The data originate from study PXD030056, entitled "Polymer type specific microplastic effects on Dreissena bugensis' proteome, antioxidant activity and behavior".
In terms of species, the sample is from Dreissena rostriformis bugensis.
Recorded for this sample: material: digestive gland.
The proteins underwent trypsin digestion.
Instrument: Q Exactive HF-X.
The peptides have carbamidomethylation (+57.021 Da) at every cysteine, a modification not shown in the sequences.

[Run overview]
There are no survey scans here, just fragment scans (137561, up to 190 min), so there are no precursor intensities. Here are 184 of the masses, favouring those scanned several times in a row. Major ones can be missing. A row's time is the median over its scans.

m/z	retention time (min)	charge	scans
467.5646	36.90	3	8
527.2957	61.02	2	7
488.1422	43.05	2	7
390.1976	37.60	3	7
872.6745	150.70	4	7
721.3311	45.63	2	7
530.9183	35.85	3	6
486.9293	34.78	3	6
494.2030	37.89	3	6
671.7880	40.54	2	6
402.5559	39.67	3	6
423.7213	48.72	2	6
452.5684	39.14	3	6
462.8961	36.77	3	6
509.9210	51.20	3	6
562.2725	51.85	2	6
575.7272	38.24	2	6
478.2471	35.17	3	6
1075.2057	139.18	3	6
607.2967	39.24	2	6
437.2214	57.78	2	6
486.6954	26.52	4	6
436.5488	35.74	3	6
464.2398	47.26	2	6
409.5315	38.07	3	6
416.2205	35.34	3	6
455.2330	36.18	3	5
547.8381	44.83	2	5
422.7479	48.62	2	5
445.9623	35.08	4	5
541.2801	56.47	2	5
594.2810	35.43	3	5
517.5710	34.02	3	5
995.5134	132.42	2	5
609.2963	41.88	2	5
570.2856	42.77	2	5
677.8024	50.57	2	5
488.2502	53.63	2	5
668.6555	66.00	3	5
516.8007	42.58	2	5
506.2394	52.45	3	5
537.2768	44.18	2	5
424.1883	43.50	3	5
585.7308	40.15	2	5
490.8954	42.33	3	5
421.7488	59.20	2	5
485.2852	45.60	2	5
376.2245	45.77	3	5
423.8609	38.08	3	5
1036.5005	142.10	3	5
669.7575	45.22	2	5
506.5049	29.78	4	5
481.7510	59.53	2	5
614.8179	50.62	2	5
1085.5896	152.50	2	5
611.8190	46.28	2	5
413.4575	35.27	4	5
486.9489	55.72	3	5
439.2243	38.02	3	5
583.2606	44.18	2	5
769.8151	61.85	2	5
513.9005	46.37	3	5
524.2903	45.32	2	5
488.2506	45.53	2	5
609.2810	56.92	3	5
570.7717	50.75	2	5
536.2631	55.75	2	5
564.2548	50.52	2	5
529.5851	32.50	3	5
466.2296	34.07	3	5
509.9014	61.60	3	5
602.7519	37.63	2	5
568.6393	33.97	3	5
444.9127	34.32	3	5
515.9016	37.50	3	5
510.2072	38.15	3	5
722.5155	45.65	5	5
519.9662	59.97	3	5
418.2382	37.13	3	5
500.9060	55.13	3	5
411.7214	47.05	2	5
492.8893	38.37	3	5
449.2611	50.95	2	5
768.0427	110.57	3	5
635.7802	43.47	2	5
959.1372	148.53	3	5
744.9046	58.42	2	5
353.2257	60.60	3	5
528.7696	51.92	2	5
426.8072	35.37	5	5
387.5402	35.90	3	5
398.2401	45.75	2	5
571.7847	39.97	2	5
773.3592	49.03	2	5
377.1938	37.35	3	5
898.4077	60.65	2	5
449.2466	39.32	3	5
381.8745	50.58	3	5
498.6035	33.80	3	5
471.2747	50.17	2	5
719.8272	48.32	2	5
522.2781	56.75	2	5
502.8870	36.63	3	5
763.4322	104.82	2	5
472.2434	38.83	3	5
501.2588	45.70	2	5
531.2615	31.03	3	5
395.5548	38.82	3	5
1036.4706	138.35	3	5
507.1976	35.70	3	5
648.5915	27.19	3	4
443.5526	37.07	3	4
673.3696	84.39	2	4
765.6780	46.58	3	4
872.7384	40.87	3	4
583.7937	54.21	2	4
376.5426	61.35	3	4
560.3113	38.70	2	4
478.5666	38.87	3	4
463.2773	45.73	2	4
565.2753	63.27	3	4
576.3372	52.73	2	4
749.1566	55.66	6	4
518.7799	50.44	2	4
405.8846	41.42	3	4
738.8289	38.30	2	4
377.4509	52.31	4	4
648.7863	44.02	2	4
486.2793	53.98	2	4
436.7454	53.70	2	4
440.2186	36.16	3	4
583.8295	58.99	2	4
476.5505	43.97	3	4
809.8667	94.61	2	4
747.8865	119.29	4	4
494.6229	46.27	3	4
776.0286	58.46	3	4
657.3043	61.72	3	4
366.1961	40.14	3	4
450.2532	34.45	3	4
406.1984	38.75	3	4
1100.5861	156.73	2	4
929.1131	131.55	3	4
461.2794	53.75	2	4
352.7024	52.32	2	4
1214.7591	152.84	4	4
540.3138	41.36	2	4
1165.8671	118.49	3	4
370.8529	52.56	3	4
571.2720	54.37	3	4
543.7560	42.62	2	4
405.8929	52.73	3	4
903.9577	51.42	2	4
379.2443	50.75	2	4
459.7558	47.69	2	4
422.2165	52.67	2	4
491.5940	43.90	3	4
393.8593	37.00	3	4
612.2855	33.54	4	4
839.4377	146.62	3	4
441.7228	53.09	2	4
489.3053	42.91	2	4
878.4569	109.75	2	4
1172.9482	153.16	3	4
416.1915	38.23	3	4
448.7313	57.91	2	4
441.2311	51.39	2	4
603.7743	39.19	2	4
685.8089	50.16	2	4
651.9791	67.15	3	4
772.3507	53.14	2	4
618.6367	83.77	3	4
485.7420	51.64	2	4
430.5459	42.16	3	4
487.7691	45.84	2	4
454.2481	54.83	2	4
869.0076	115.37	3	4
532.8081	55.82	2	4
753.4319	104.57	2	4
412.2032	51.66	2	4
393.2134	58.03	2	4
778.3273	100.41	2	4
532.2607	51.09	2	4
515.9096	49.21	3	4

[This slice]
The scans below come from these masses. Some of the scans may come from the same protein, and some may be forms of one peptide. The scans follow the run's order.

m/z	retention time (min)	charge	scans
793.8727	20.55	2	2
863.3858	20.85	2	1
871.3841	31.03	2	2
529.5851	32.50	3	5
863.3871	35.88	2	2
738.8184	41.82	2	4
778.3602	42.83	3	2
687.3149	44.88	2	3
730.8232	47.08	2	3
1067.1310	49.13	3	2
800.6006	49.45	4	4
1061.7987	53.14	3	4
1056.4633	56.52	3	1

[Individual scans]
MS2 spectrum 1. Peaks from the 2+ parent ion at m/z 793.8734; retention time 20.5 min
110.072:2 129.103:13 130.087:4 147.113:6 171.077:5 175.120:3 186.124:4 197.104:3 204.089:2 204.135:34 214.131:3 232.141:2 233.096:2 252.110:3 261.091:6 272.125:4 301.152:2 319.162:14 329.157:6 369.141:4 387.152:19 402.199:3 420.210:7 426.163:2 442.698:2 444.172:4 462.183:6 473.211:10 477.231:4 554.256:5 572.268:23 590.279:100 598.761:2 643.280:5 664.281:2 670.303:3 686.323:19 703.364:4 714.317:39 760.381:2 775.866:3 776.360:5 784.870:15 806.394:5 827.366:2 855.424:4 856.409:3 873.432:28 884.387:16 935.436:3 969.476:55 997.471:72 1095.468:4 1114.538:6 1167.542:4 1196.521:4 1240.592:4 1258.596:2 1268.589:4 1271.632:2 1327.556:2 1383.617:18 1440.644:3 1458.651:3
Annotation: {"147.113": "y1", "204.135": "y2", "319.162": "y3", "420.210": "y4", "477.231": "y5", "590.279": "y6", "703.364": "y7", "760.381": "y8", "873.432": "y9", "1114.538": "y12", "1258.596": "y14", "214.131": "b2", "329.157": "b3", "473.211": "b5", "643.280": "b7", "714.317": "b8", "827.366": "b9", "884.387": "b10", "442.698": "b10(2+)", "997.471": "b11", "1167.542": "b13", "1268.589": "b14", "1383.617": "b15", "1440.644": "b16", "129.103": "y1-18", "130.087": "y1-17", "186.124": "y2-18", "301.152": "y3-18", "402.199": "y4-18", "572.268": "y6-18", "855.424": "y9-18", "856.409": "y9-17", "1240.592": "y14-18", "197.104": "b2-17", "686.323": "a8", "969.476": "a11", "784.870": "p-18(2+)", "171.077": "int. P(ox)G", "272.125": "int. P(ox)GT", "387.152": "int. P(ox)GTD", "444.172": "int. P(ox)GTDG"}
Peptide candidates:
* GRDGSP(ox)GAP(ox)GLP(ox)GTDGK: 75%

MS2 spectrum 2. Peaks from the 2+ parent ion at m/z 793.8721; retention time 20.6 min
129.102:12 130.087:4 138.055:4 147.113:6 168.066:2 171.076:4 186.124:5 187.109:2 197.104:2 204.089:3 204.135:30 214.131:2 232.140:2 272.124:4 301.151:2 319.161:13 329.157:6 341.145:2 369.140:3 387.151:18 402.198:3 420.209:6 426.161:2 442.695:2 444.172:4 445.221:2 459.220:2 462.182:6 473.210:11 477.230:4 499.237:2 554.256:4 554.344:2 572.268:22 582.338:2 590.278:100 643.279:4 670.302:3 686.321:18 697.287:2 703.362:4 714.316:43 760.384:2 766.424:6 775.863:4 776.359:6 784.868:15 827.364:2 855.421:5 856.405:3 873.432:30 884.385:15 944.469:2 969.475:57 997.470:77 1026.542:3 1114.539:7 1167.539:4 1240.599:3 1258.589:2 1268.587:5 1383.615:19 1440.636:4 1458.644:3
Annotation: {"147.113": "y1", "204.135": "y2", "319.161": "y3", "420.209": "y4", "477.230": "y5", "590.278": "y6", "703.362": "y7", "760.384": "y8", "873.432": "y9", "944.469": "y10", "1114.539": "y12", "1258.589": "y14", "214.131": "b2", "329.157": "b3", "473.210": "b5", "643.279": "b7", "714.316": "b8", "827.364": "b9", "884.385": "b10", "442.695": "b10(2+)", "997.470": "b11", "499.237": "b11(2+)", "1167.539": "b13", "1268.587": "b14", "1383.615": "b15", "1440.636": "b16", "129.102": "y1-18", "130.087": "y1-17", "186.124": "y2-18", "187.109": "y2-17", "301.151": "y3-18", "402.198": "y4-18", "459.220": "y5-18", "572.268": "y6-18", "855.421": "y9-18", "856.405": "y9-17", "197.104": "b2-17", "697.287": "b8-17", "686.321": "a8", "969.475": "a11", "1240.599": "a14", "784.868": "p-18(2+)", "171.076": "int. P(ox)G", "272.124": "int. P(ox)GT", "387.151": "int. P(ox)GTD", "444.172": "int. P(ox)GTDG"}
Peptide candidates:
* GRDGSP(ox)GAP(ox)GLP(ox)GTDGK: 75%

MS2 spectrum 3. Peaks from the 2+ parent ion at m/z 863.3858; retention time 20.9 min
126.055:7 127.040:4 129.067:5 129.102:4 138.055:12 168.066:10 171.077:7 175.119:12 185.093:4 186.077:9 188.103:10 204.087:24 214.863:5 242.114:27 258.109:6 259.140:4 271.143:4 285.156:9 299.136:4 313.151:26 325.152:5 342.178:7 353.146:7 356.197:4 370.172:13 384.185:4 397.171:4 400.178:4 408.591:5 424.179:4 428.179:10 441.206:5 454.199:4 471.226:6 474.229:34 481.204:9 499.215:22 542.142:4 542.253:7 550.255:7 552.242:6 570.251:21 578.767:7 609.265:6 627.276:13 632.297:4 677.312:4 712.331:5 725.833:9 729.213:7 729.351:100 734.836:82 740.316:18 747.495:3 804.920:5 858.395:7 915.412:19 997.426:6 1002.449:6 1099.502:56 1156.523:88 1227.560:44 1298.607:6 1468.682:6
Annotation: {"175.119": "y1", "474.229": "y4", "632.297": "y6", "729.351": "y7", "858.395": "y8", "915.412": "y9", "1002.449": "y10", "1099.502": "y11", "550.255": "y11(2+)", "1156.523": "y12", "578.767": "y12(2+)", "1227.560": "y13", "1298.607": "y14", "1468.682": "y16", "734.836": "y16(2+)", "129.067": "b2", "258.109": "b3", "428.179": "b5", "499.215": "b6", "570.251": "b7", "627.276": "b8", "997.426": "b12", "712.331": "y7-17", "725.833": "y16-18(2+)", "353.146": "b4-18", "481.204": "b6-18", "552.242": "b7-18", "609.265": "b8-18", "542.253": "a7", "171.077": "int. P(ox)G", "185.093": "int. PS", "242.114": "int. P(ox)GA", "299.136": "int. GPSG", "313.151": "int. P(ox)GAA", "370.172": "int. P(ox)GAAG"}
Peptide candidates:
* AGEP(ox)GAAGPSGEPGTP(ox)GER: 75%

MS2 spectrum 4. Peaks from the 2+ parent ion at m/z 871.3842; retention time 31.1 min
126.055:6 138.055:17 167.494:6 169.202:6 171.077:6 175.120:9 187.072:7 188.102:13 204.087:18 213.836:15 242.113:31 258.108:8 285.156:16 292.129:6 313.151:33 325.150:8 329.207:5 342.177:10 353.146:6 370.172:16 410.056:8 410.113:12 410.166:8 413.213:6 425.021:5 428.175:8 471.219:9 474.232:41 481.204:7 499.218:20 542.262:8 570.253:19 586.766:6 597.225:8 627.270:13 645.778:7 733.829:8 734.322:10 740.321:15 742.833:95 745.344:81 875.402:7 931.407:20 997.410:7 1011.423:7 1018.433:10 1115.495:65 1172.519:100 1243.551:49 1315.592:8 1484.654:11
Annotation: {"175.120": "y1", "474.232": "y4", "745.344": "y7", "931.407": "y9", "1018.433": "y10", "1115.495": "y11", "1172.519": "y12", "586.766": "y12(2+)", "1243.551": "y13", "1484.654": "y16", "742.833": "y16(2+)", "258.108": "b3", "428.175": "b5", "499.218": "b6", "570.253": "b7", "627.270": "b8", "997.410": "b12", "733.829": "y16-18(2+)", "734.322": "y16-17(2+)", "353.146": "b4-18", "410.166": "b5-18", "481.204": "b6-18", "471.219": "a6", "171.077": "int. P(ox)G", "187.072": "int. GE", "242.113": "int. P(ox)GA", "313.151": "int. P(ox)GAA", "370.172": "int. P(ox)GAAG"}
Peptide candidates:
* AGEP(ox)GAAGPSGEP(ox)GTP(ox)GER: 75%

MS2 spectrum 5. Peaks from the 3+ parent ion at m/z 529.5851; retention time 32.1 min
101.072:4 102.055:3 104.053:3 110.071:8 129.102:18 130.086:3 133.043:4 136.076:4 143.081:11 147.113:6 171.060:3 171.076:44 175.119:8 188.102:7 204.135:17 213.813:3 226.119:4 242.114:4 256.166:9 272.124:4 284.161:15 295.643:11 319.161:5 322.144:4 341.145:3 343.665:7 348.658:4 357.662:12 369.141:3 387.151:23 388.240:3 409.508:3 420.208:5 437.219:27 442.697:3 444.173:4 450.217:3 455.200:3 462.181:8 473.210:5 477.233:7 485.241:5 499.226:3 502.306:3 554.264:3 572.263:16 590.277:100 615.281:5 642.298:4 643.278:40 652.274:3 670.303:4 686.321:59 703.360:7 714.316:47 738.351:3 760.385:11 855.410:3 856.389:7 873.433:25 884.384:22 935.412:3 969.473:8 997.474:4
Annotation: {"147.113": "y1", "204.135": "y2", "319.161": "y3", "420.208": "y4", "477.233": "y5", "590.277": "y6", "295.643": "y6(2+)", "703.360": "y7", "760.385": "y8", "873.433": "y9", "437.219": "y9(2+)", "473.210": "b5", "643.278": "b7", "322.144": "b7(2+)", "714.316": "b8", "357.662": "b8(2+)", "884.384": "b10", "442.697": "b10(2+)", "997.474": "b11", "129.102": "y1-18", "130.086": "y1-17", "572.263": "y6-18", "455.200": "b5-18", "348.658": "b8-18(2+)", "615.281": "a7", "686.321": "a8", "856.389": "a10", "969.473": "a11", "143.081": "int. P(ox)G-28", "171.076": "int. P(ox)G", "242.114": "int. P(ox)GA", "272.124": "int. P(ox)GT", "284.161": "int. P(ox)GL", "387.151": "int. P(ox)GTD", "444.173": "int. P(ox)GTDG"}
Peptide candidates:
* GRDGSP(ox)GAP(ox)GLP(ox)GTDGK: 75%

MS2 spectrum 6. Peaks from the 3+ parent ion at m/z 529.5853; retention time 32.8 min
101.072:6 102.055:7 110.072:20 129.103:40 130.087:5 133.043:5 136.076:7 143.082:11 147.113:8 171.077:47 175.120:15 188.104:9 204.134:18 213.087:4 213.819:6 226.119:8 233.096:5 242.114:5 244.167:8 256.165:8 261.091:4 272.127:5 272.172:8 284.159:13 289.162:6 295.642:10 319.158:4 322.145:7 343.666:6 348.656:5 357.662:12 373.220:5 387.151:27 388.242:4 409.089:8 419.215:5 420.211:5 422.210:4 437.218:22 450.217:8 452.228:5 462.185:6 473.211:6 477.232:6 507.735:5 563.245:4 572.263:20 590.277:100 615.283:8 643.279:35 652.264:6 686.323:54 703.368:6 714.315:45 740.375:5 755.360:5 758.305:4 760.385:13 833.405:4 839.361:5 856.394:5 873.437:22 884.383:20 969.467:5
Annotation: {"147.113": "y1", "204.134": "y2", "319.158": "y3", "420.211": "y4", "477.232": "y5", "590.277": "y6", "295.642": "y6(2+)", "703.368": "y7", "760.385": "y8", "873.437": "y9", "437.218": "y9(2+)", "473.211": "b5", "643.279": "b7", "322.145": "b7(2+)", "714.315": "b8", "357.662": "b8(2+)", "884.383": "b10", "129.103": "y1-18", "130.087": "y1-17", "572.263": "y6-18", "343.666": "y7-17(2+)", "856.394": "y9-17", "348.656": "b8-18(2+)", "615.283": "a7", "686.323": "a8", "143.082": "int. P(ox)G-28", "171.077": "int. P(ox)G", "242.114": "int. P(ox)GA", "284.159": "int. P(ox)GL", "387.151": "int. P(ox)GTD"}
Peptide candidates:
* GRDGSP(ox)GAP(ox)GLP(ox)GTDGK: 75%

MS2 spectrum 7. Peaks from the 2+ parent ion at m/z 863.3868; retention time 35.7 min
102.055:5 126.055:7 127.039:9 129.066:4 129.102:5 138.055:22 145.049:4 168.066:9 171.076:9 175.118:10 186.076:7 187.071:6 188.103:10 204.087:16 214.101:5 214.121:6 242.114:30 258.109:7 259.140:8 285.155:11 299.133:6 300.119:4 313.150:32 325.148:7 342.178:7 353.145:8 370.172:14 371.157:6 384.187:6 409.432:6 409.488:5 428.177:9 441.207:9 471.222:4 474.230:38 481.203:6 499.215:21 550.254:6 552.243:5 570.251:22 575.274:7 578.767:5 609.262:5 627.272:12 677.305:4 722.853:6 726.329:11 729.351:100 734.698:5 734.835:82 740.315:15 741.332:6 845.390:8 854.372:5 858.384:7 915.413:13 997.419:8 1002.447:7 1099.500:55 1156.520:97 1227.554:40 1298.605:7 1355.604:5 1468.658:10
Annotation: {"175.118": "y1", "474.230": "y4", "575.274": "y5", "729.351": "y7", "858.384": "y8", "915.413": "y9", "1002.447": "y10", "1099.500": "y11", "550.254": "y11(2+)", "1156.520": "y12", "578.767": "y12(2+)", "1227.554": "y13", "1298.605": "y14", "1355.604": "y15", "1468.658": "y16", "734.835": "y16(2+)", "129.066": "b2", "258.109": "b3", "371.157": "b4", "428.177": "b5", "499.215": "b6", "570.251": "b7", "627.272": "b8", "997.419": "b12", "726.329": "y16-17(2+)", "353.145": "b4-18", "481.203": "b6-18", "552.243": "b7-18", "609.262": "b8-18", "471.222": "a6", "854.372": "p-18(2+)", "171.076": "int. P(ox)G", "187.071": "int. GE", "242.114": "int. P(ox)GA", "299.133": "int. GPSG", "300.119": "int. GEP(ox)", "313.150": "int. P(ox)GAA", "370.172": "int. P(ox)GAAG", "102.055": "imm(E)"}
Peptide candidates:
* AGEP(ox)GAAGPSGEPGTP(ox)GER: 75%

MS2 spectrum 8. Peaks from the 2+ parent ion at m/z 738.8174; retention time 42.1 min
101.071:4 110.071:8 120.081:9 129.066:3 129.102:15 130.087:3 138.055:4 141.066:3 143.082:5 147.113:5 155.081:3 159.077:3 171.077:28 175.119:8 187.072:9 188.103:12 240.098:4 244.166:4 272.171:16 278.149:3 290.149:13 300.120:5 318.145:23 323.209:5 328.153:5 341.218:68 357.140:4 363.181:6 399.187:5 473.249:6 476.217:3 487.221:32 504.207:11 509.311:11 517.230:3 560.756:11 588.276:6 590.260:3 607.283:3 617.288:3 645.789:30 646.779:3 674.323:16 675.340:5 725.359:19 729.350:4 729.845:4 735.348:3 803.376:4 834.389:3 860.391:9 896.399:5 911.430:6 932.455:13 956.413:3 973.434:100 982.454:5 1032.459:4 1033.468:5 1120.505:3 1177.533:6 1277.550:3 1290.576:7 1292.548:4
Annotation: {"175.119": "y1", "473.249": "y4", "674.323": "y7", "803.376": "y8", "860.391": "y9", "973.434": "y10", "487.221": "y10(2+)", "1120.505": "y11", "560.756": "y11(2+)", "1177.533": "y12", "1290.576": "y13", "645.789": "y13(2+)", "187.072": "b2", "300.120": "b3", "357.140": "b4", "504.207": "b5", "956.413": "y10-17", "159.077": "a2", "476.217": "a5", "143.082": "int. P(ox)G-28", "171.077": "int. P(ox)G", "318.145": "int. P(ox)GF", "101.071": "imm(Q)", "120.081": "imm(F)"}
Peptide candidates:
* GEP(ox)GFP(ox)GEGGSP(ox)GQR: 75%

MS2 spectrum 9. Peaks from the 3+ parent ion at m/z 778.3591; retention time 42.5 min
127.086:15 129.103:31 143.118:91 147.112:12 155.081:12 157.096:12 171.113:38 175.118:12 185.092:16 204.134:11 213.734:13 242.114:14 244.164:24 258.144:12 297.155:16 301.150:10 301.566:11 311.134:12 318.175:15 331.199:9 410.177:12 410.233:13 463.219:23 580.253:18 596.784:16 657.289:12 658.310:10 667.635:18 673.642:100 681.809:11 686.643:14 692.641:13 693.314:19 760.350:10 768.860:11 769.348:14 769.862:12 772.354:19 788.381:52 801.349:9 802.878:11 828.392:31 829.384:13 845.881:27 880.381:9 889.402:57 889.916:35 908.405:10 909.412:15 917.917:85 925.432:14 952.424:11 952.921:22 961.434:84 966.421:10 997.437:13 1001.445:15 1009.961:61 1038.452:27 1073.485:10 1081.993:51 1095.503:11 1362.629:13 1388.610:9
Annotation: {"147.112": "y1", "204.134": "y2", "318.175": "y3", "658.310": "y7", "828.392": "y9", "925.432": "y10", "463.219": "y10(2+)", "1095.503": "y12", "596.784": "y13(2+)", "1362.629": "y15", "681.809": "y15(2+)", "788.381": "y17(2+)", "845.881": "y18(2+)", "889.402": "y19(2+)", "917.917": "y20(2+)", "961.434": "y21(2+)", "1009.961": "y22(2+)", "1038.452": "y23(2+)", "1081.993": "y24(2+)", "171.113": "b2", "258.144": "b3", "129.103": "y1-18", "301.150": "y3-17", "908.405": "y10-17", "909.412": "y20-17(2+)", "952.424": "y21-18(2+)", "952.921": "y21-17(2+)", "1001.445": "y22-17(2+)", "1073.485": "y24-17(2+)", "297.155": "b4-18", "801.349": "b18-17(2+)", "829.384": "b19-18(2+)", "143.118": "a2", "772.354": "p-18(3+)", "127.086": "int. GP-28", "155.081": "int. GP", "157.096": "int. PS-28", "185.092": "int. PS", "242.114": "int. SGP"}
Peptide candidates:
* GISGPSGSDGRP(ox)GPP(ox)GPP(ox)GPGGENGK: 65%
* GISGPSGSDGRP(ox)GPP(ox)GPPGP(ox)GGENGK: 5%
The fragments leave the site open.

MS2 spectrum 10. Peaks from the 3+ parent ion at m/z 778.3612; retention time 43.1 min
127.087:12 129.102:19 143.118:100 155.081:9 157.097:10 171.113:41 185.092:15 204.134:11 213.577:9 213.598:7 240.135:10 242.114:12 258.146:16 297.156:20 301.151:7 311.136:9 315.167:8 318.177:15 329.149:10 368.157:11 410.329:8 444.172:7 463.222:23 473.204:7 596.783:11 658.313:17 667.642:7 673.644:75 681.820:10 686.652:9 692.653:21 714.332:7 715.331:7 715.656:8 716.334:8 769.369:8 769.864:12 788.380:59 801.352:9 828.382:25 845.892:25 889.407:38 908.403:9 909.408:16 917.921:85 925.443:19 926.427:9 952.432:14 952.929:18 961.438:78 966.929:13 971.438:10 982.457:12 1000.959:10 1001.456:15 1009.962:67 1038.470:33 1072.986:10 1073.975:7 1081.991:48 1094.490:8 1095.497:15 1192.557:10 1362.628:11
Annotation: {"204.134": "y2", "318.177": "y3", "658.313": "y7", "715.331": "y8", "828.382": "y9", "925.443": "y10", "463.222": "y10(2+)", "982.457": "y11", "1095.497": "y12", "1192.557": "y13", "596.783": "y13(2+)", "1362.628": "y15", "681.820": "y15(2+)", "788.380": "y17(2+)", "845.892": "y18(2+)", "889.407": "y19(2+)", "917.921": "y20(2+)", "961.438": "y21(2+)", "1009.962": "y22(2+)", "1038.470": "y23(2+)", "692.653": "y23(3+)", "1081.991": "y24(2+)", "171.113": "b2", "258.146": "b3", "315.167": "b4", "129.102": "y1-18", "301.151": "y3-17", "908.403": "y10-17", "909.408": "y20-17(2+)", "952.432": "y21-18(2+)", "952.929": "y21-17(2+)", "1000.959": "y22-18(2+)", "1001.456": "y22-17(2+)", "1072.986": "y24-18(2+)", "240.135": "b3-18", "297.156": "b4-18", "801.352": "b18-17(2+)", "143.118": "a2", "127.087": "int. GP-28", "155.081": "int. GP", "157.097": "int. PS-28", "185.092": "int. PS", "242.114": "int. SGP", "444.172": "int. PSGSD"}
Peptide candidates:
* GISGPSGSDGRP(ox)GPP(ox)GPP(ox)GPGGENGK: 70%

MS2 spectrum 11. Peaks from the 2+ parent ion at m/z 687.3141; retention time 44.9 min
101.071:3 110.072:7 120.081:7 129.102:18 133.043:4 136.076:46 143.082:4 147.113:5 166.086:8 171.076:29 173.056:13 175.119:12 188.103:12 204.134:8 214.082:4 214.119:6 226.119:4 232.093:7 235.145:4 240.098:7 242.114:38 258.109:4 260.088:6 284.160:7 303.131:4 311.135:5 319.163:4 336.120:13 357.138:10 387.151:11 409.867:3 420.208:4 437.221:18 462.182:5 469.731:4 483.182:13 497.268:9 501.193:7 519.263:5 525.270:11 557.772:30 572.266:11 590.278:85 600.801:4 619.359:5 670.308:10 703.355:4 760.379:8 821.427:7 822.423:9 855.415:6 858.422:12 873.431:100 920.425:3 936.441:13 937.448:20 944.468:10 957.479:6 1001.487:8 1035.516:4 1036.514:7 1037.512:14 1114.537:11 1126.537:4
Annotation: {"147.113": "y1", "204.134": "y2", "319.163": "y3", "420.208": "y4", "590.278": "y6", "703.355": "y7", "760.379": "y8", "873.431": "y9", "437.221": "y9(2+)", "944.468": "y10", "1001.487": "y11", "1114.537": "y12", "557.772": "y12(2+)", "173.056": "b2", "260.088": "b3", "501.193": "b6", "129.102": "y1-18", "572.266": "y6-18", "855.415": "y9-18", "483.182": "b6-18", "232.093": "a3", "143.082": "int. P(ox)G-28", "171.076": "int. P(ox)G", "240.098": "int. GSP(ox)-18", "242.114": "int. P(ox)GA", "258.109": "int. GSP(ox)", "284.160": "int. P(ox)GL", "387.151": "int. P(ox)GTD", "525.270": "int. P(ox)GAP(ox)GL"}
Peptide candidates:
* DGSP(ox)GAP(ox)GLP(ox)GTDGK: 75%

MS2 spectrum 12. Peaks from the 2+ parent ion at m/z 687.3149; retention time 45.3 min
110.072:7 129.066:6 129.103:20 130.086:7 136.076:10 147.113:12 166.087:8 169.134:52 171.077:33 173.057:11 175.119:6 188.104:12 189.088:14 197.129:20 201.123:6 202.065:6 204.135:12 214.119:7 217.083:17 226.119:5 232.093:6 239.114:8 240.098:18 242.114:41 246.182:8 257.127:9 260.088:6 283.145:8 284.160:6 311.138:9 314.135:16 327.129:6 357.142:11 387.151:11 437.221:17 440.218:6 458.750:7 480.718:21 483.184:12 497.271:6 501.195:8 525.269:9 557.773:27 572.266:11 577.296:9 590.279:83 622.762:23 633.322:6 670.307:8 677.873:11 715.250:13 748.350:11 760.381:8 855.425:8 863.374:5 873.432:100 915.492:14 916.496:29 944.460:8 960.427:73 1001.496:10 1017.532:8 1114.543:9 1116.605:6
Annotation: {"147.113": "y1", "204.135": "y2", "590.279": "y6", "760.381": "y8", "873.432": "y9", "437.221": "y9(2+)", "944.460": "y10", "1001.496": "y11", "1114.543": "y12", "557.773": "y12(2+)", "173.057": "b2", "260.088": "b3", "501.195": "b6", "129.103": "y1-18", "130.086": "y1-17", "572.266": "y6-18", "855.425": "y9-18", "483.184": "b6-18", "232.093": "a3", "242.114": "int. P(ox)GA", "284.160": "int. P(ox)GL", "387.151": "int. P(ox)GTD", "525.269": "int. P(ox)GAP(ox)GL"}
Peptide candidates:
* DGSP(ox)GAP(ox)GLP(ox)GTDGK: 75%

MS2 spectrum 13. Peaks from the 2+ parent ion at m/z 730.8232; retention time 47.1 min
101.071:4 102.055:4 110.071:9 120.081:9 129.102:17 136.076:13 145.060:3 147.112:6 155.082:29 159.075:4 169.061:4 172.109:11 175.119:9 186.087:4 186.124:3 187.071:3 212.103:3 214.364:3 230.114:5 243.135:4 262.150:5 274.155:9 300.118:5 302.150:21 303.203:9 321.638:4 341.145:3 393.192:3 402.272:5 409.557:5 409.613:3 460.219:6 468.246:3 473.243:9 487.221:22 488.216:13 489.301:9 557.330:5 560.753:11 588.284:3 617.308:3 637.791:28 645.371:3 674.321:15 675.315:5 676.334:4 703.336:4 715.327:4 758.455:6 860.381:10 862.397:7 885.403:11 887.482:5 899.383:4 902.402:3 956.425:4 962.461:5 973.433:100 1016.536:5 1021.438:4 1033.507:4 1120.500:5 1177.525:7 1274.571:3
Annotation: {"175.119": "y1", "473.243": "y4", "674.321": "y7", "860.381": "y9", "973.433": "y10", "487.221": "y10(2+)", "1120.500": "y11", "560.753": "y11(2+)", "1177.525": "y12", "1274.571": "y13", "637.791": "y13(2+)", "187.071": "b2", "341.145": "b4", "488.216": "b5", "169.061": "b2-18", "159.075": "a2", "460.219": "a5", "145.060": "int. GS", "155.082": "int. PG", "186.087": "int. GQ", "300.118": "int. P(ox)GE", "302.150": "int. PGF", "101.071": "imm(Q)", "102.055": "imm(E)", "120.081": "imm(F)"}
Peptide candidates:
* GEPGFP(ox)GEGGSP(ox)GQR: 75%

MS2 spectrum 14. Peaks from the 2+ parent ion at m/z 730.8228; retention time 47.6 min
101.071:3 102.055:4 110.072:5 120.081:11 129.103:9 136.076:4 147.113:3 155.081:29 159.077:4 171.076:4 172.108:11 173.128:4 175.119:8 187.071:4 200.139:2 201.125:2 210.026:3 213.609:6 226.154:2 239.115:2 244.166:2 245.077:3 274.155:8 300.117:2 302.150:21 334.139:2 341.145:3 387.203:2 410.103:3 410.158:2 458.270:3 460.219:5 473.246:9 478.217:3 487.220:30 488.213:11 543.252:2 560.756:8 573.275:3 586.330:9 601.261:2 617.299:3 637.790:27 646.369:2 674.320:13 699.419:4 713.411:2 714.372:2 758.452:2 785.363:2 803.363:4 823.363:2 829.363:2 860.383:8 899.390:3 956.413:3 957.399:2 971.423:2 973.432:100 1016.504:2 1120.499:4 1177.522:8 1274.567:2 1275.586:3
Annotation: {"175.119": "y1", "473.246": "y4", "617.299": "y6", "674.320": "y7", "803.363": "y8", "860.383": "y9", "973.432": "y10", "487.220": "y10(2+)", "1120.499": "y11", "560.756": "y11(2+)", "1177.522": "y12", "1274.567": "y13", "637.790": "y13(2+)", "187.071": "b2", "341.145": "b4", "488.213": "b5", "601.261": "b6", "543.252": "y5-17", "956.413": "y10-17", "478.217": "y10-18(2+)", "159.077": "a2", "460.219": "a5", "155.081": "int. PG", "171.076": "int. P(ox)G", "300.117": "int. P(ox)GE", "302.150": "int. PGF", "101.071": "imm(Q)", "102.055": "imm(E)", "120.081": "imm(F)"}
Peptide candidates:
* GEPGFP(ox)GEGGSP(ox)GQR: 75%

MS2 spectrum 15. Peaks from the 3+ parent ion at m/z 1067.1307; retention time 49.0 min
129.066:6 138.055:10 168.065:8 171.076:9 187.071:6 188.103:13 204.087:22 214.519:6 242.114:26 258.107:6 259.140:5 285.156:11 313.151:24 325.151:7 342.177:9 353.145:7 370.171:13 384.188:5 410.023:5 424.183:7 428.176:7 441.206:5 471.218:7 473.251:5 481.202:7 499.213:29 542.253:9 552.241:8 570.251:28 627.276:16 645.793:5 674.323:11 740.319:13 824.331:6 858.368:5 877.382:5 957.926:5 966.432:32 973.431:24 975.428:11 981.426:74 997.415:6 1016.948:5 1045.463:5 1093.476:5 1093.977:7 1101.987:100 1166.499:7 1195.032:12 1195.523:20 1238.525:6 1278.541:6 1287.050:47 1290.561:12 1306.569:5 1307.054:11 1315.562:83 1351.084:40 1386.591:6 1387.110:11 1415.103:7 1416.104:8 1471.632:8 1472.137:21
Annotation: {"473.251": "y4", "674.323": "y7", "973.431": "y10", "1290.561": "y13", "645.793": "y13(2+)", "966.432": "y19(2+)", "1016.948": "y20(2+)", "1045.463": "y21(2+)", "1101.987": "y22(2+)", "1166.499": "y23(2+)", "1195.032": "y24(2+)", "1238.525": "y25(2+)", "1287.050": "y26(2+)", "1315.562": "y27(2+)", "1351.084": "y28(2+)", "1386.591": "y29(2+)", "1415.103": "y30(2+)", "1471.632": "y31(2+)", "981.426": "y31(3+)", "129.066": "b2", "258.107": "b3", "428.176": "b5", "499.213": "b6", "570.251": "b7", "627.276": "b8", "997.415": "b12", "957.926": "y19-17(2+)", "1093.476": "y22-17(2+)", "1278.541": "y26-17(2+)", "1306.569": "y27-18(2+)", "1307.054": "y27-17(2+)", "353.145": "b4-18", "481.202": "b6-18", "552.241": "b7-18", "471.218": "a6", "542.253": "a7", "171.076": "int. P(ox)G", "187.071": "int. GE", "242.114": "int. P(ox)GA", "313.151": "int. P(ox)GAA", "370.171": "int. P(ox)GAAG", "1093.977": "y22-17(2+) M+1", "1195.523": "y24(2+) M+1", "1472.137": "y31(2+) M+1"}
Peptide candidates:
* AGEP(ox)GAAGPSGEP(ox)GTP(ox)GERGEP(ox)GFP(ox)GEGGSP(ox)GQR: 75%

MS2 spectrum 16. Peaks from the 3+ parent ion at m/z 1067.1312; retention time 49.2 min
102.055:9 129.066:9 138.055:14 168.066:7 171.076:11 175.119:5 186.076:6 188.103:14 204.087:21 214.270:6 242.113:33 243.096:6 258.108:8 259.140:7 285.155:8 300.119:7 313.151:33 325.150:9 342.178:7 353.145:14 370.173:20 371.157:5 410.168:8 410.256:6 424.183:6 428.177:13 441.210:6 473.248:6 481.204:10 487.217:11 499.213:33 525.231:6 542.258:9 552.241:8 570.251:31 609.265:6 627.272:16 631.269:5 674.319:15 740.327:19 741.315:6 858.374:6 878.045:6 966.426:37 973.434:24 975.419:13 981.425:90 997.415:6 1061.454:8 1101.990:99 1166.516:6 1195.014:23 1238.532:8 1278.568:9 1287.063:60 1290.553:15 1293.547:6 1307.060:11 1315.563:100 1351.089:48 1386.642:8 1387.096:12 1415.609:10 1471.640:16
Annotation: {"175.119": "y1", "473.248": "y4", "674.319": "y7", "973.434": "y10", "487.217": "y10(2+)", "1290.553": "y13", "966.426": "y19(2+)", "1101.990": "y22(2+)", "1166.516": "y23(2+)", "1195.014": "y24(2+)", "1238.532": "y25(2+)", "1287.063": "y26(2+)", "1315.563": "y27(2+)", "1351.089": "y28(2+)", "1471.640": "y31(2+)", "981.425": "y31(3+)", "129.066": "b2", "258.108": "b3", "371.157": "b4", "428.177": "b5", "499.213": "b6", "570.251": "b7", "627.272": "b8", "997.415": "b12", "1307.060": "y27-17(2+)", "353.145": "b4-18", "410.168": "b5-18", "481.204": "b6-18", "552.241": "b7-18", "609.265": "b8-18", "542.258": "a7", "1061.454": "p-17(3+)", "171.076": "int. P(ox)G", "242.113": "int. P(ox)GA", "243.096": "int. EP(ox)", "300.119": "int. GEP(ox)", "313.151": "int. P(ox)GAA", "370.173": "int. P(ox)GAAG", "102.055": "imm(E)"}
Peptide candidates:
* AGEP(ox)GAAGPSGEP(ox)GTP(ox)GERGEP(ox)GFP(ox)GEGGSP(ox)GQR: 75%

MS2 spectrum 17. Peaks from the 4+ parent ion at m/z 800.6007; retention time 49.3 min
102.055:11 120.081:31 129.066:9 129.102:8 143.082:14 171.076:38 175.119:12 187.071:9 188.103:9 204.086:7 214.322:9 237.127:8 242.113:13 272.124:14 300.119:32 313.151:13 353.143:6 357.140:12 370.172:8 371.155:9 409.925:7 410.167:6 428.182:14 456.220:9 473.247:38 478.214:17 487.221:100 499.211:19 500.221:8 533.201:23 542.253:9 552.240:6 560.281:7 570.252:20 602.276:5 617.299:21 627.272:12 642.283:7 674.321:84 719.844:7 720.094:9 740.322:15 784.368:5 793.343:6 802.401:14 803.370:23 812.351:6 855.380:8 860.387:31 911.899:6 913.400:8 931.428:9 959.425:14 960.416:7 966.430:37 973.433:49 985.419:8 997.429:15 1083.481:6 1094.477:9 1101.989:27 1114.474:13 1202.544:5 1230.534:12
Annotation: {"175.119": "y1", "473.247": "y4", "237.127": "y4(2+)", "560.281": "y5", "617.299": "y6", "674.321": "y7", "803.370": "y8", "860.387": "y9", "973.433": "y10", "487.221": "y10(2+)", "966.430": "y19(2+)", "1101.989": "y22(2+)", "129.066": "b2", "371.155": "b4", "428.182": "b5", "499.211": "b6", "570.252": "b7", "627.272": "b8", "997.429": "b12", "456.220": "y4-17", "478.214": "y10-18(2+)", "353.143": "b4-18", "410.167": "b5-18", "552.240": "b7-18", "793.343": "b10-18", "143.082": "int. AA", "171.076": "int. P(ox)G", "187.071": "int. GE", "242.113": "int. P(ox)GA", "272.124": "int. P(ox)GT", "300.119": "int. GEP(ox)", "313.151": "int. P(ox)GAA", "357.140": "int. GEP(ox)G", "370.172": "int. P(ox)GAAG", "642.283": "int. P(ox)GERGE", "102.055": "imm(E)", "120.081": "imm(F)"}
Peptide candidates:
* AGEP(ox)GAAGPSGEP(ox)GTP(ox)GERGEP(ox)GFP(ox)GEGGSP(ox)GQR: 35%

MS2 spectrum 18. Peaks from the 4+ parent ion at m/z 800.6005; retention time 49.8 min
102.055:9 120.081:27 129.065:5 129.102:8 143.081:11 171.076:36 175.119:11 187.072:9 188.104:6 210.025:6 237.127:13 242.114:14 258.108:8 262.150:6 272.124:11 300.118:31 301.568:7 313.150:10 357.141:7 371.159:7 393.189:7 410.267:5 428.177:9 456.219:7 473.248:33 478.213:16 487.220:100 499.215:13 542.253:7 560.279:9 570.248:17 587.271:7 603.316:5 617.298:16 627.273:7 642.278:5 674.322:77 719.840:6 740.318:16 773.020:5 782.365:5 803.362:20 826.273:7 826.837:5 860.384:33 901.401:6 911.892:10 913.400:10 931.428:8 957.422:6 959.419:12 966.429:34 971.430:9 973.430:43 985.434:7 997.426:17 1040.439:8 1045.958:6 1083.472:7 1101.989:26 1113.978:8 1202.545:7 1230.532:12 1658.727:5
Annotation: {"175.119": "y1", "473.248": "y4", "237.127": "y4(2+)", "560.279": "y5", "617.298": "y6", "674.322": "y7", "803.362": "y8", "860.384": "y9", "973.430": "y10", "487.220": "y10(2+)", "966.429": "y19(2+)", "1101.989": "y22(2+)", "129.065": "b2", "258.108": "b3", "371.159": "b4", "428.177": "b5", "499.215": "b6", "570.248": "b7", "627.273": "b8", "997.426": "b12", "1040.439": "b23(2+)", "1113.978": "b24(2+)", "456.219": "y4-17", "478.213": "y10-18(2+)", "901.401": "y18-17(2+)", "957.422": "y19-18(2+)", "542.253": "a7", "143.081": "int. AA", "171.076": "int. P(ox)G", "187.072": "int. GE", "242.114": "int. P(ox)GA", "272.124": "int. P(ox)GT", "300.118": "int. GEP(ox)", "313.150": "int. P(ox)GAA", "357.141": "int. GEP(ox)G", "102.055": "imm(E)", "120.081": "imm(F)"}
Peptide candidates:
* AGEP(ox)GAAGPSGEP(ox)GTP(ox)GERGEP(ox)GFP(ox)GEGGSP(ox)GQR: 75%

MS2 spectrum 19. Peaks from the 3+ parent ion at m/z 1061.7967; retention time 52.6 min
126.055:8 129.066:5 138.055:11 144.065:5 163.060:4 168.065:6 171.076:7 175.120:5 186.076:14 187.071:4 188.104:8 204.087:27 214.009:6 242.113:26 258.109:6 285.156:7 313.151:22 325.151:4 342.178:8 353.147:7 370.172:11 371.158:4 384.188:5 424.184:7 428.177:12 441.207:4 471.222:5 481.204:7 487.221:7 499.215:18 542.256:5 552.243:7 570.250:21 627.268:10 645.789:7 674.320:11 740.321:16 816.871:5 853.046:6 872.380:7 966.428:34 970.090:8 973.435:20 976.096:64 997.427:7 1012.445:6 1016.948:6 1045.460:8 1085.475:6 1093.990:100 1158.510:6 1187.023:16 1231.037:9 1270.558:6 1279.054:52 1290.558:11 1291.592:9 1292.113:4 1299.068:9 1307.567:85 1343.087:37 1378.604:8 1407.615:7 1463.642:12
Annotation: {"175.120": "y1", "674.320": "y7", "973.435": "y10", "487.221": "y10(2+)", "1290.558": "y13", "645.789": "y13(2+)", "816.871": "y16(2+)", "966.428": "y19(2+)", "1016.948": "y20(2+)", "1045.460": "y21(2+)", "1093.990": "y22(2+)", "1158.510": "y23(2+)", "1187.023": "y24(2+)", "1279.054": "y26(2+)", "1307.567": "y27(2+)", "1343.087": "y28(2+)", "1378.604": "y29(2+)", "1463.642": "y31(2+)", "976.096": "y31(3+)", "129.066": "b2", "258.109": "b3", "371.158": "b4", "428.177": "b5", "499.215": "b6", "570.250": "b7", "627.268": "b8", "997.427": "b12", "872.380": "y17-18(2+)", "1085.475": "y22-17(2+)", "1270.558": "y26-17(2+)", "1299.068": "y27-17(2+)", "353.147": "b4-18", "481.204": "b6-18", "552.243": "b7-18", "471.222": "a6", "542.256": "a7", "171.076": "int. P(ox)G", "187.071": "int. GE", "242.113": "int. P(ox)GA", "313.151": "int. P(ox)GAA", "370.172": "int. P(ox)GAAG"}
Peptide candidates:
* AGEP(ox)GAAGPSGEPGTP(ox)GERGEP(ox)GFP(ox)GEGGSP(ox)GQR: 75%

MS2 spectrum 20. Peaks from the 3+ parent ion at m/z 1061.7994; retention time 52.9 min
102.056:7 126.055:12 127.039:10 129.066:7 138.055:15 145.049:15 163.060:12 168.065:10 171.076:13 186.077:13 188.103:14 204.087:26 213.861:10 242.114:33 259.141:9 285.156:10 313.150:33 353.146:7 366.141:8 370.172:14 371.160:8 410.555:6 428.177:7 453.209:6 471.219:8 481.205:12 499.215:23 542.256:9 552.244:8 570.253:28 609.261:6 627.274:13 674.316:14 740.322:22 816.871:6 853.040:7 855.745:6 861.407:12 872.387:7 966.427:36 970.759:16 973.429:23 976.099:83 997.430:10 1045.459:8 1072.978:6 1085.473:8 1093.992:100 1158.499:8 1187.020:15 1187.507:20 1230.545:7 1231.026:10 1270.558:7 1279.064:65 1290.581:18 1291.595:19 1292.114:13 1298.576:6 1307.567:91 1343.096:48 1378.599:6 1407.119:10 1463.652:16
Annotation: {"674.316": "y7", "973.429": "y10", "1290.581": "y13", "816.871": "y16(2+)", "966.427": "y19(2+)", "1045.459": "y21(2+)", "1093.992": "y22(2+)", "1158.499": "y23(2+)", "1187.020": "y24(2+)", "1230.545": "y25(2+)", "1279.064": "y26(2+)", "1307.567": "y27(2+)", "1343.096": "y28(2+)", "1378.599": "y29(2+)", "1407.119": "y30(2+)", "1463.652": "y31(2+)", "976.099": "y31(3+)", "129.066": "b2", "371.160": "b4", "428.177": "b5", "499.215": "b6", "570.253": "b7", "627.274": "b8", "997.430": "b12", "872.387": "y17-18(2+)", "1085.473": "y22-17(2+)", "1270.558": "y26-17(2+)", "1298.576": "y27-18(2+)", "353.146": "b4-18", "481.205": "b6-18", "552.244": "b7-18", "609.261": "b8-18", "471.219": "a6", "542.256": "a7", "171.076": "int. P(ox)G", "242.114": "int. P(ox)GA", "313.150": "int. P(ox)GAA", "370.172": "int. P(ox)GAAG", "102.056": "imm(E)", "1291.595": "y13 M+1"}
Peptide candidates:
* AGEP(ox)GAAGPSGEPGTP(ox)GERGEP(ox)GFP(ox)GEGGSP(ox)GQR: 75%

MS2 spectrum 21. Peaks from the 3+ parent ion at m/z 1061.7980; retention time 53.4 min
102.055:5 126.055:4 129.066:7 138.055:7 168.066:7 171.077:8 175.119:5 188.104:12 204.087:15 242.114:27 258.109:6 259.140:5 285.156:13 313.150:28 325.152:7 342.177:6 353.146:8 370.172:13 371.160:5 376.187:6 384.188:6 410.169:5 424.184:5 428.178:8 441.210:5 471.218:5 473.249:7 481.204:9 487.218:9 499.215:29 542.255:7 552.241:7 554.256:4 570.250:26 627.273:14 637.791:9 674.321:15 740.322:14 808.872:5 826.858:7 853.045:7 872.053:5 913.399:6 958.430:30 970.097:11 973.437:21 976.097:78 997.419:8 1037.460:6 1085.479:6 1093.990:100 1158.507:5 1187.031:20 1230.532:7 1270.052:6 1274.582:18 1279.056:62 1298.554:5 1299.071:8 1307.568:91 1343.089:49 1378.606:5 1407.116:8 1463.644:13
Annotation: {"175.119": "y1", "473.249": "y4", "674.321": "y7", "973.437": "y10", "487.218": "y10(2+)", "1274.582": "y13", "637.791": "y13(2+)", "808.872": "y16(2+)", "958.430": "y19(2+)", "1037.460": "y21(2+)", "1093.990": "y22(2+)", "1158.507": "y23(2+)", "1187.031": "y24(2+)", "1230.532": "y25(2+)", "1279.056": "y26(2+)", "1307.568": "y27(2+)", "1343.089": "y28(2+)", "1378.606": "y29(2+)", "1407.116": "y30(2+)", "1463.644": "y31(2+)", "976.097": "y31(3+)", "129.066": "b2", "258.109": "b3", "371.160": "b4", "428.178": "b5", "499.215": "b6", "570.250": "b7", "627.273": "b8", "997.419": "b12", "1085.479": "y22-17(2+)", "1270.052": "y26-18(2+)", "1298.554": "y27-18(2+)", "1299.071": "y27-17(2+)", "353.146": "b4-18", "410.169": "b5-18", "481.204": "b6-18", "552.241": "b7-18", "471.218": "a6", "542.255": "a7", "171.077": "int. P(ox)G", "242.114": "int. P(ox)GA", "313.150": "int. P(ox)GAA", "370.172": "int. P(ox)GAAG", "102.055": "imm(E)"}
Peptide candidates:
* AGEP(ox)GAAGPSGEP(ox)GTP(ox)GERGEPGFP(ox)GEGGSP(ox)GQR: 75%

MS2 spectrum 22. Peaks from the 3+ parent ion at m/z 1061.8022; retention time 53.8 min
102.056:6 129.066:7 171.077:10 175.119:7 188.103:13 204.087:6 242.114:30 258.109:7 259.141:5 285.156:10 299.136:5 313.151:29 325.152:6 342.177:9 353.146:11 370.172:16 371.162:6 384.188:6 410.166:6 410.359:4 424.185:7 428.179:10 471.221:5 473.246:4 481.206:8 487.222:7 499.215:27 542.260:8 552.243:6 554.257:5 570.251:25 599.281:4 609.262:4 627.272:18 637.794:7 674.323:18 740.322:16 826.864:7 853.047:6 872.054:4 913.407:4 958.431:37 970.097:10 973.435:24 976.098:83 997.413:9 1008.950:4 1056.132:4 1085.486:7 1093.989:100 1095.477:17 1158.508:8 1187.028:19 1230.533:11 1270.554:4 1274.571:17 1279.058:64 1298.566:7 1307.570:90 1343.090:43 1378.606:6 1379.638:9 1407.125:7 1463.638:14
Annotation: {"175.119": "y1", "473.246": "y4", "674.323": "y7", "973.435": "y10", "487.222": "y10(2+)", "1274.571": "y13", "637.794": "y13(2+)", "958.431": "y19(2+)", "1008.950": "y20(2+)", "1093.989": "y22(2+)", "1158.508": "y23(2+)", "1187.028": "y24(2+)", "1230.533": "y25(2+)", "1279.058": "y26(2+)", "1307.570": "y27(2+)", "1343.090": "y28(2+)", "1378.606": "y29(2+)", "1407.125": "y30(2+)", "1463.638": "y31(2+)", "976.098": "y31(3+)", "129.066": "b2", "258.109": "b3", "371.162": "b4", "428.179": "b5", "499.215": "b6", "570.251": "b7", "627.272": "b8", "997.413": "b12", "599.281": "y6-18", "1085.486": "y22-17(2+)", "1270.554": "y26-17(2+)", "1298.566": "y27-18(2+)", "353.146": "b4-18", "410.166": "b5-18", "481.206": "b6-18", "552.243": "b7-18", "609.262": "b8-18", "471.221": "a6", "542.260": "a7", "1056.132": "p-17(3+)", "171.077": "int. P(ox)G", "242.114": "int. P(ox)GA", "299.136": "int. P(ox)GQ", "313.151": "int. P(ox)GAA", "370.172": "int. P(ox)GAAG", "102.056": "imm(E)"}
Peptide candidates:
* AGEP(ox)GAAGPSGEP(ox)GTP(ox)GERGEPGFP(ox)GEGGSP(ox)GQR: 75%

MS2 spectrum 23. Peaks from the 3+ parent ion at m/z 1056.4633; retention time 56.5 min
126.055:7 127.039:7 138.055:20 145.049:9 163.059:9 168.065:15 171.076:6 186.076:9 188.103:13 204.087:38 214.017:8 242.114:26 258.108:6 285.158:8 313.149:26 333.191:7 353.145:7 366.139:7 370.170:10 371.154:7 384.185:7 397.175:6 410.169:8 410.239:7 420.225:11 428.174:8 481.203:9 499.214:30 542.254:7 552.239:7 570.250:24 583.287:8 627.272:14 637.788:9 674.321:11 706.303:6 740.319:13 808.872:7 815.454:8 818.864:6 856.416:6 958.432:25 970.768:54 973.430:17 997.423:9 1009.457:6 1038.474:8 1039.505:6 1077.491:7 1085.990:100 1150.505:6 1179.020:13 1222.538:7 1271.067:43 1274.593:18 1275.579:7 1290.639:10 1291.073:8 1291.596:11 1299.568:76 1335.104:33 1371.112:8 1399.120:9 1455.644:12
Annotation: {"674.321": "y7", "973.430": "y10", "637.788": "y13(2+)", "808.872": "y16(2+)", "958.432": "y19(2+)", "1085.990": "y22(2+)", "1150.505": "y23(2+)", "1179.020": "y24(2+)", "1222.538": "y25(2+)", "1271.067": "y26(2+)", "1299.568": "y27(2+)", "1335.104": "y28(2+)", "1399.120": "y30(2+)", "1455.644": "y31(2+)", "970.768": "y31(3+)", "258.108": "b3", "371.154": "b4", "428.174": "b5", "499.214": "b6", "570.250": "b7", "627.272": "b8", "997.423": "b12", "1291.073": "y27-17(2+)", "353.145": "b4-18", "410.169": "b5-18", "481.203": "b6-18", "552.239": "b7-18", "542.254": "a7", "171.076": "int. P(ox)G", "242.114": "int. P(ox)GA", "313.149": "int. P(ox)GAA", "370.170": "int. P(ox)GAAG"}
Peptide candidates:
* AGEP(ox)GAAGPSGEPGTP(ox)GERGEPGFP(ox)GEGGSP(ox)GQR: 40%

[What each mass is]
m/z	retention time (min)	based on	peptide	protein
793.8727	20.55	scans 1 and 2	GRDGSP(ox)GAP(ox)GLP(ox)GTDGK (uncertain)	Fibrillar collagen NC1 domain-containing protein (A0A9D4BRK1), if the peptide is right
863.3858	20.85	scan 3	AGEP(ox)GAAGPSGEPGTP(ox)GER (uncertain)	Fibrillar collagen NC1 domain-containing protein (A0A9D4BRK1), if the peptide is right
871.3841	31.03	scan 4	AGEP(ox)GAAGPSGEP(ox)GTP(ox)GER (uncertain)	Fibrillar collagen NC1 domain-containing protein (A0A9D4BRK1), if the peptide is right
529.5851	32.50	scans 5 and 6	GRDGSP(ox)GAP(ox)GLP(ox)GTDGK (uncertain)	Fibrillar collagen NC1 domain-containing protein (A0A9D4BRK1), if the peptide is right
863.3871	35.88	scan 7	AGEP(ox)GAAGPSGEPGTP(ox)GER (uncertain)	Fibrillar collagen NC1 domain-containing protein (A0A9D4BRK1), if the peptide is right
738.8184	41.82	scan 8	GEP(ox)GFP(ox)GEGGSP(ox)GQR (uncertain)	Fibrillar collagen NC1 domain-containing protein (A0A9D4BRK1), if the peptide is right
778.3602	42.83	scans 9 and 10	GISGPSGSDGRP(ox)GPP(ox)GPP(ox)GPGGENGK (uncertain)	Fibrillar collagen NC1 domain-containing protein (A0A9D4BRK1), if the peptide is right
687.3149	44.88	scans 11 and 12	DGSP(ox)GAP(ox)GLP(ox)GTDGK (uncertain)	Fibrillar collagen NC1 domain-containing protein (A0A9D4BRK1), if the peptide is right
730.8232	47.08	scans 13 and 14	GEPGFP(ox)GEGGSP(ox)GQR (uncertain)	Fibrillar collagen NC1 domain-containing protein (A0A9D4BRK1), if the peptide is right
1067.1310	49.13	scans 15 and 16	AGEP(ox)GAAGPSGEP(ox)GTP(ox)GERGEP(ox)GFP(ox)GEGGSP(ox)GQR (uncertain)	Fibrillar collagen NC1 domain-containing protein (A0A9D4BRK1), if the peptide is right
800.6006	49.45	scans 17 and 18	AGEP(ox)GAAGPSGEP(ox)GTP(ox)GERGEP(ox)GFP(ox)GEGGSP(ox)GQR (uncertain)	Fibrillar collagen NC1 domain-containing protein (A0A9D4BRK1), if the peptide is right
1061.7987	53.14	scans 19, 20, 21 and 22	AGEP(ox)GAAGPSGEP(ox)GTP(ox)GERGEPGFP(ox)GEGGSP(ox)GQR (uncertain)	Fibrillar collagen NC1 domain-containing protein (A0A9D4BRK1), if the peptide is right
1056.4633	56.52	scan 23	AGEP(ox)GAAGPSGEPGTP(ox)GERGEPGFP(ox)GEGGSP(ox)GQR (only a guess)	Fibrillar collagen NC1 domain-containing protein (A0A9D4BRK1), if the peptide is right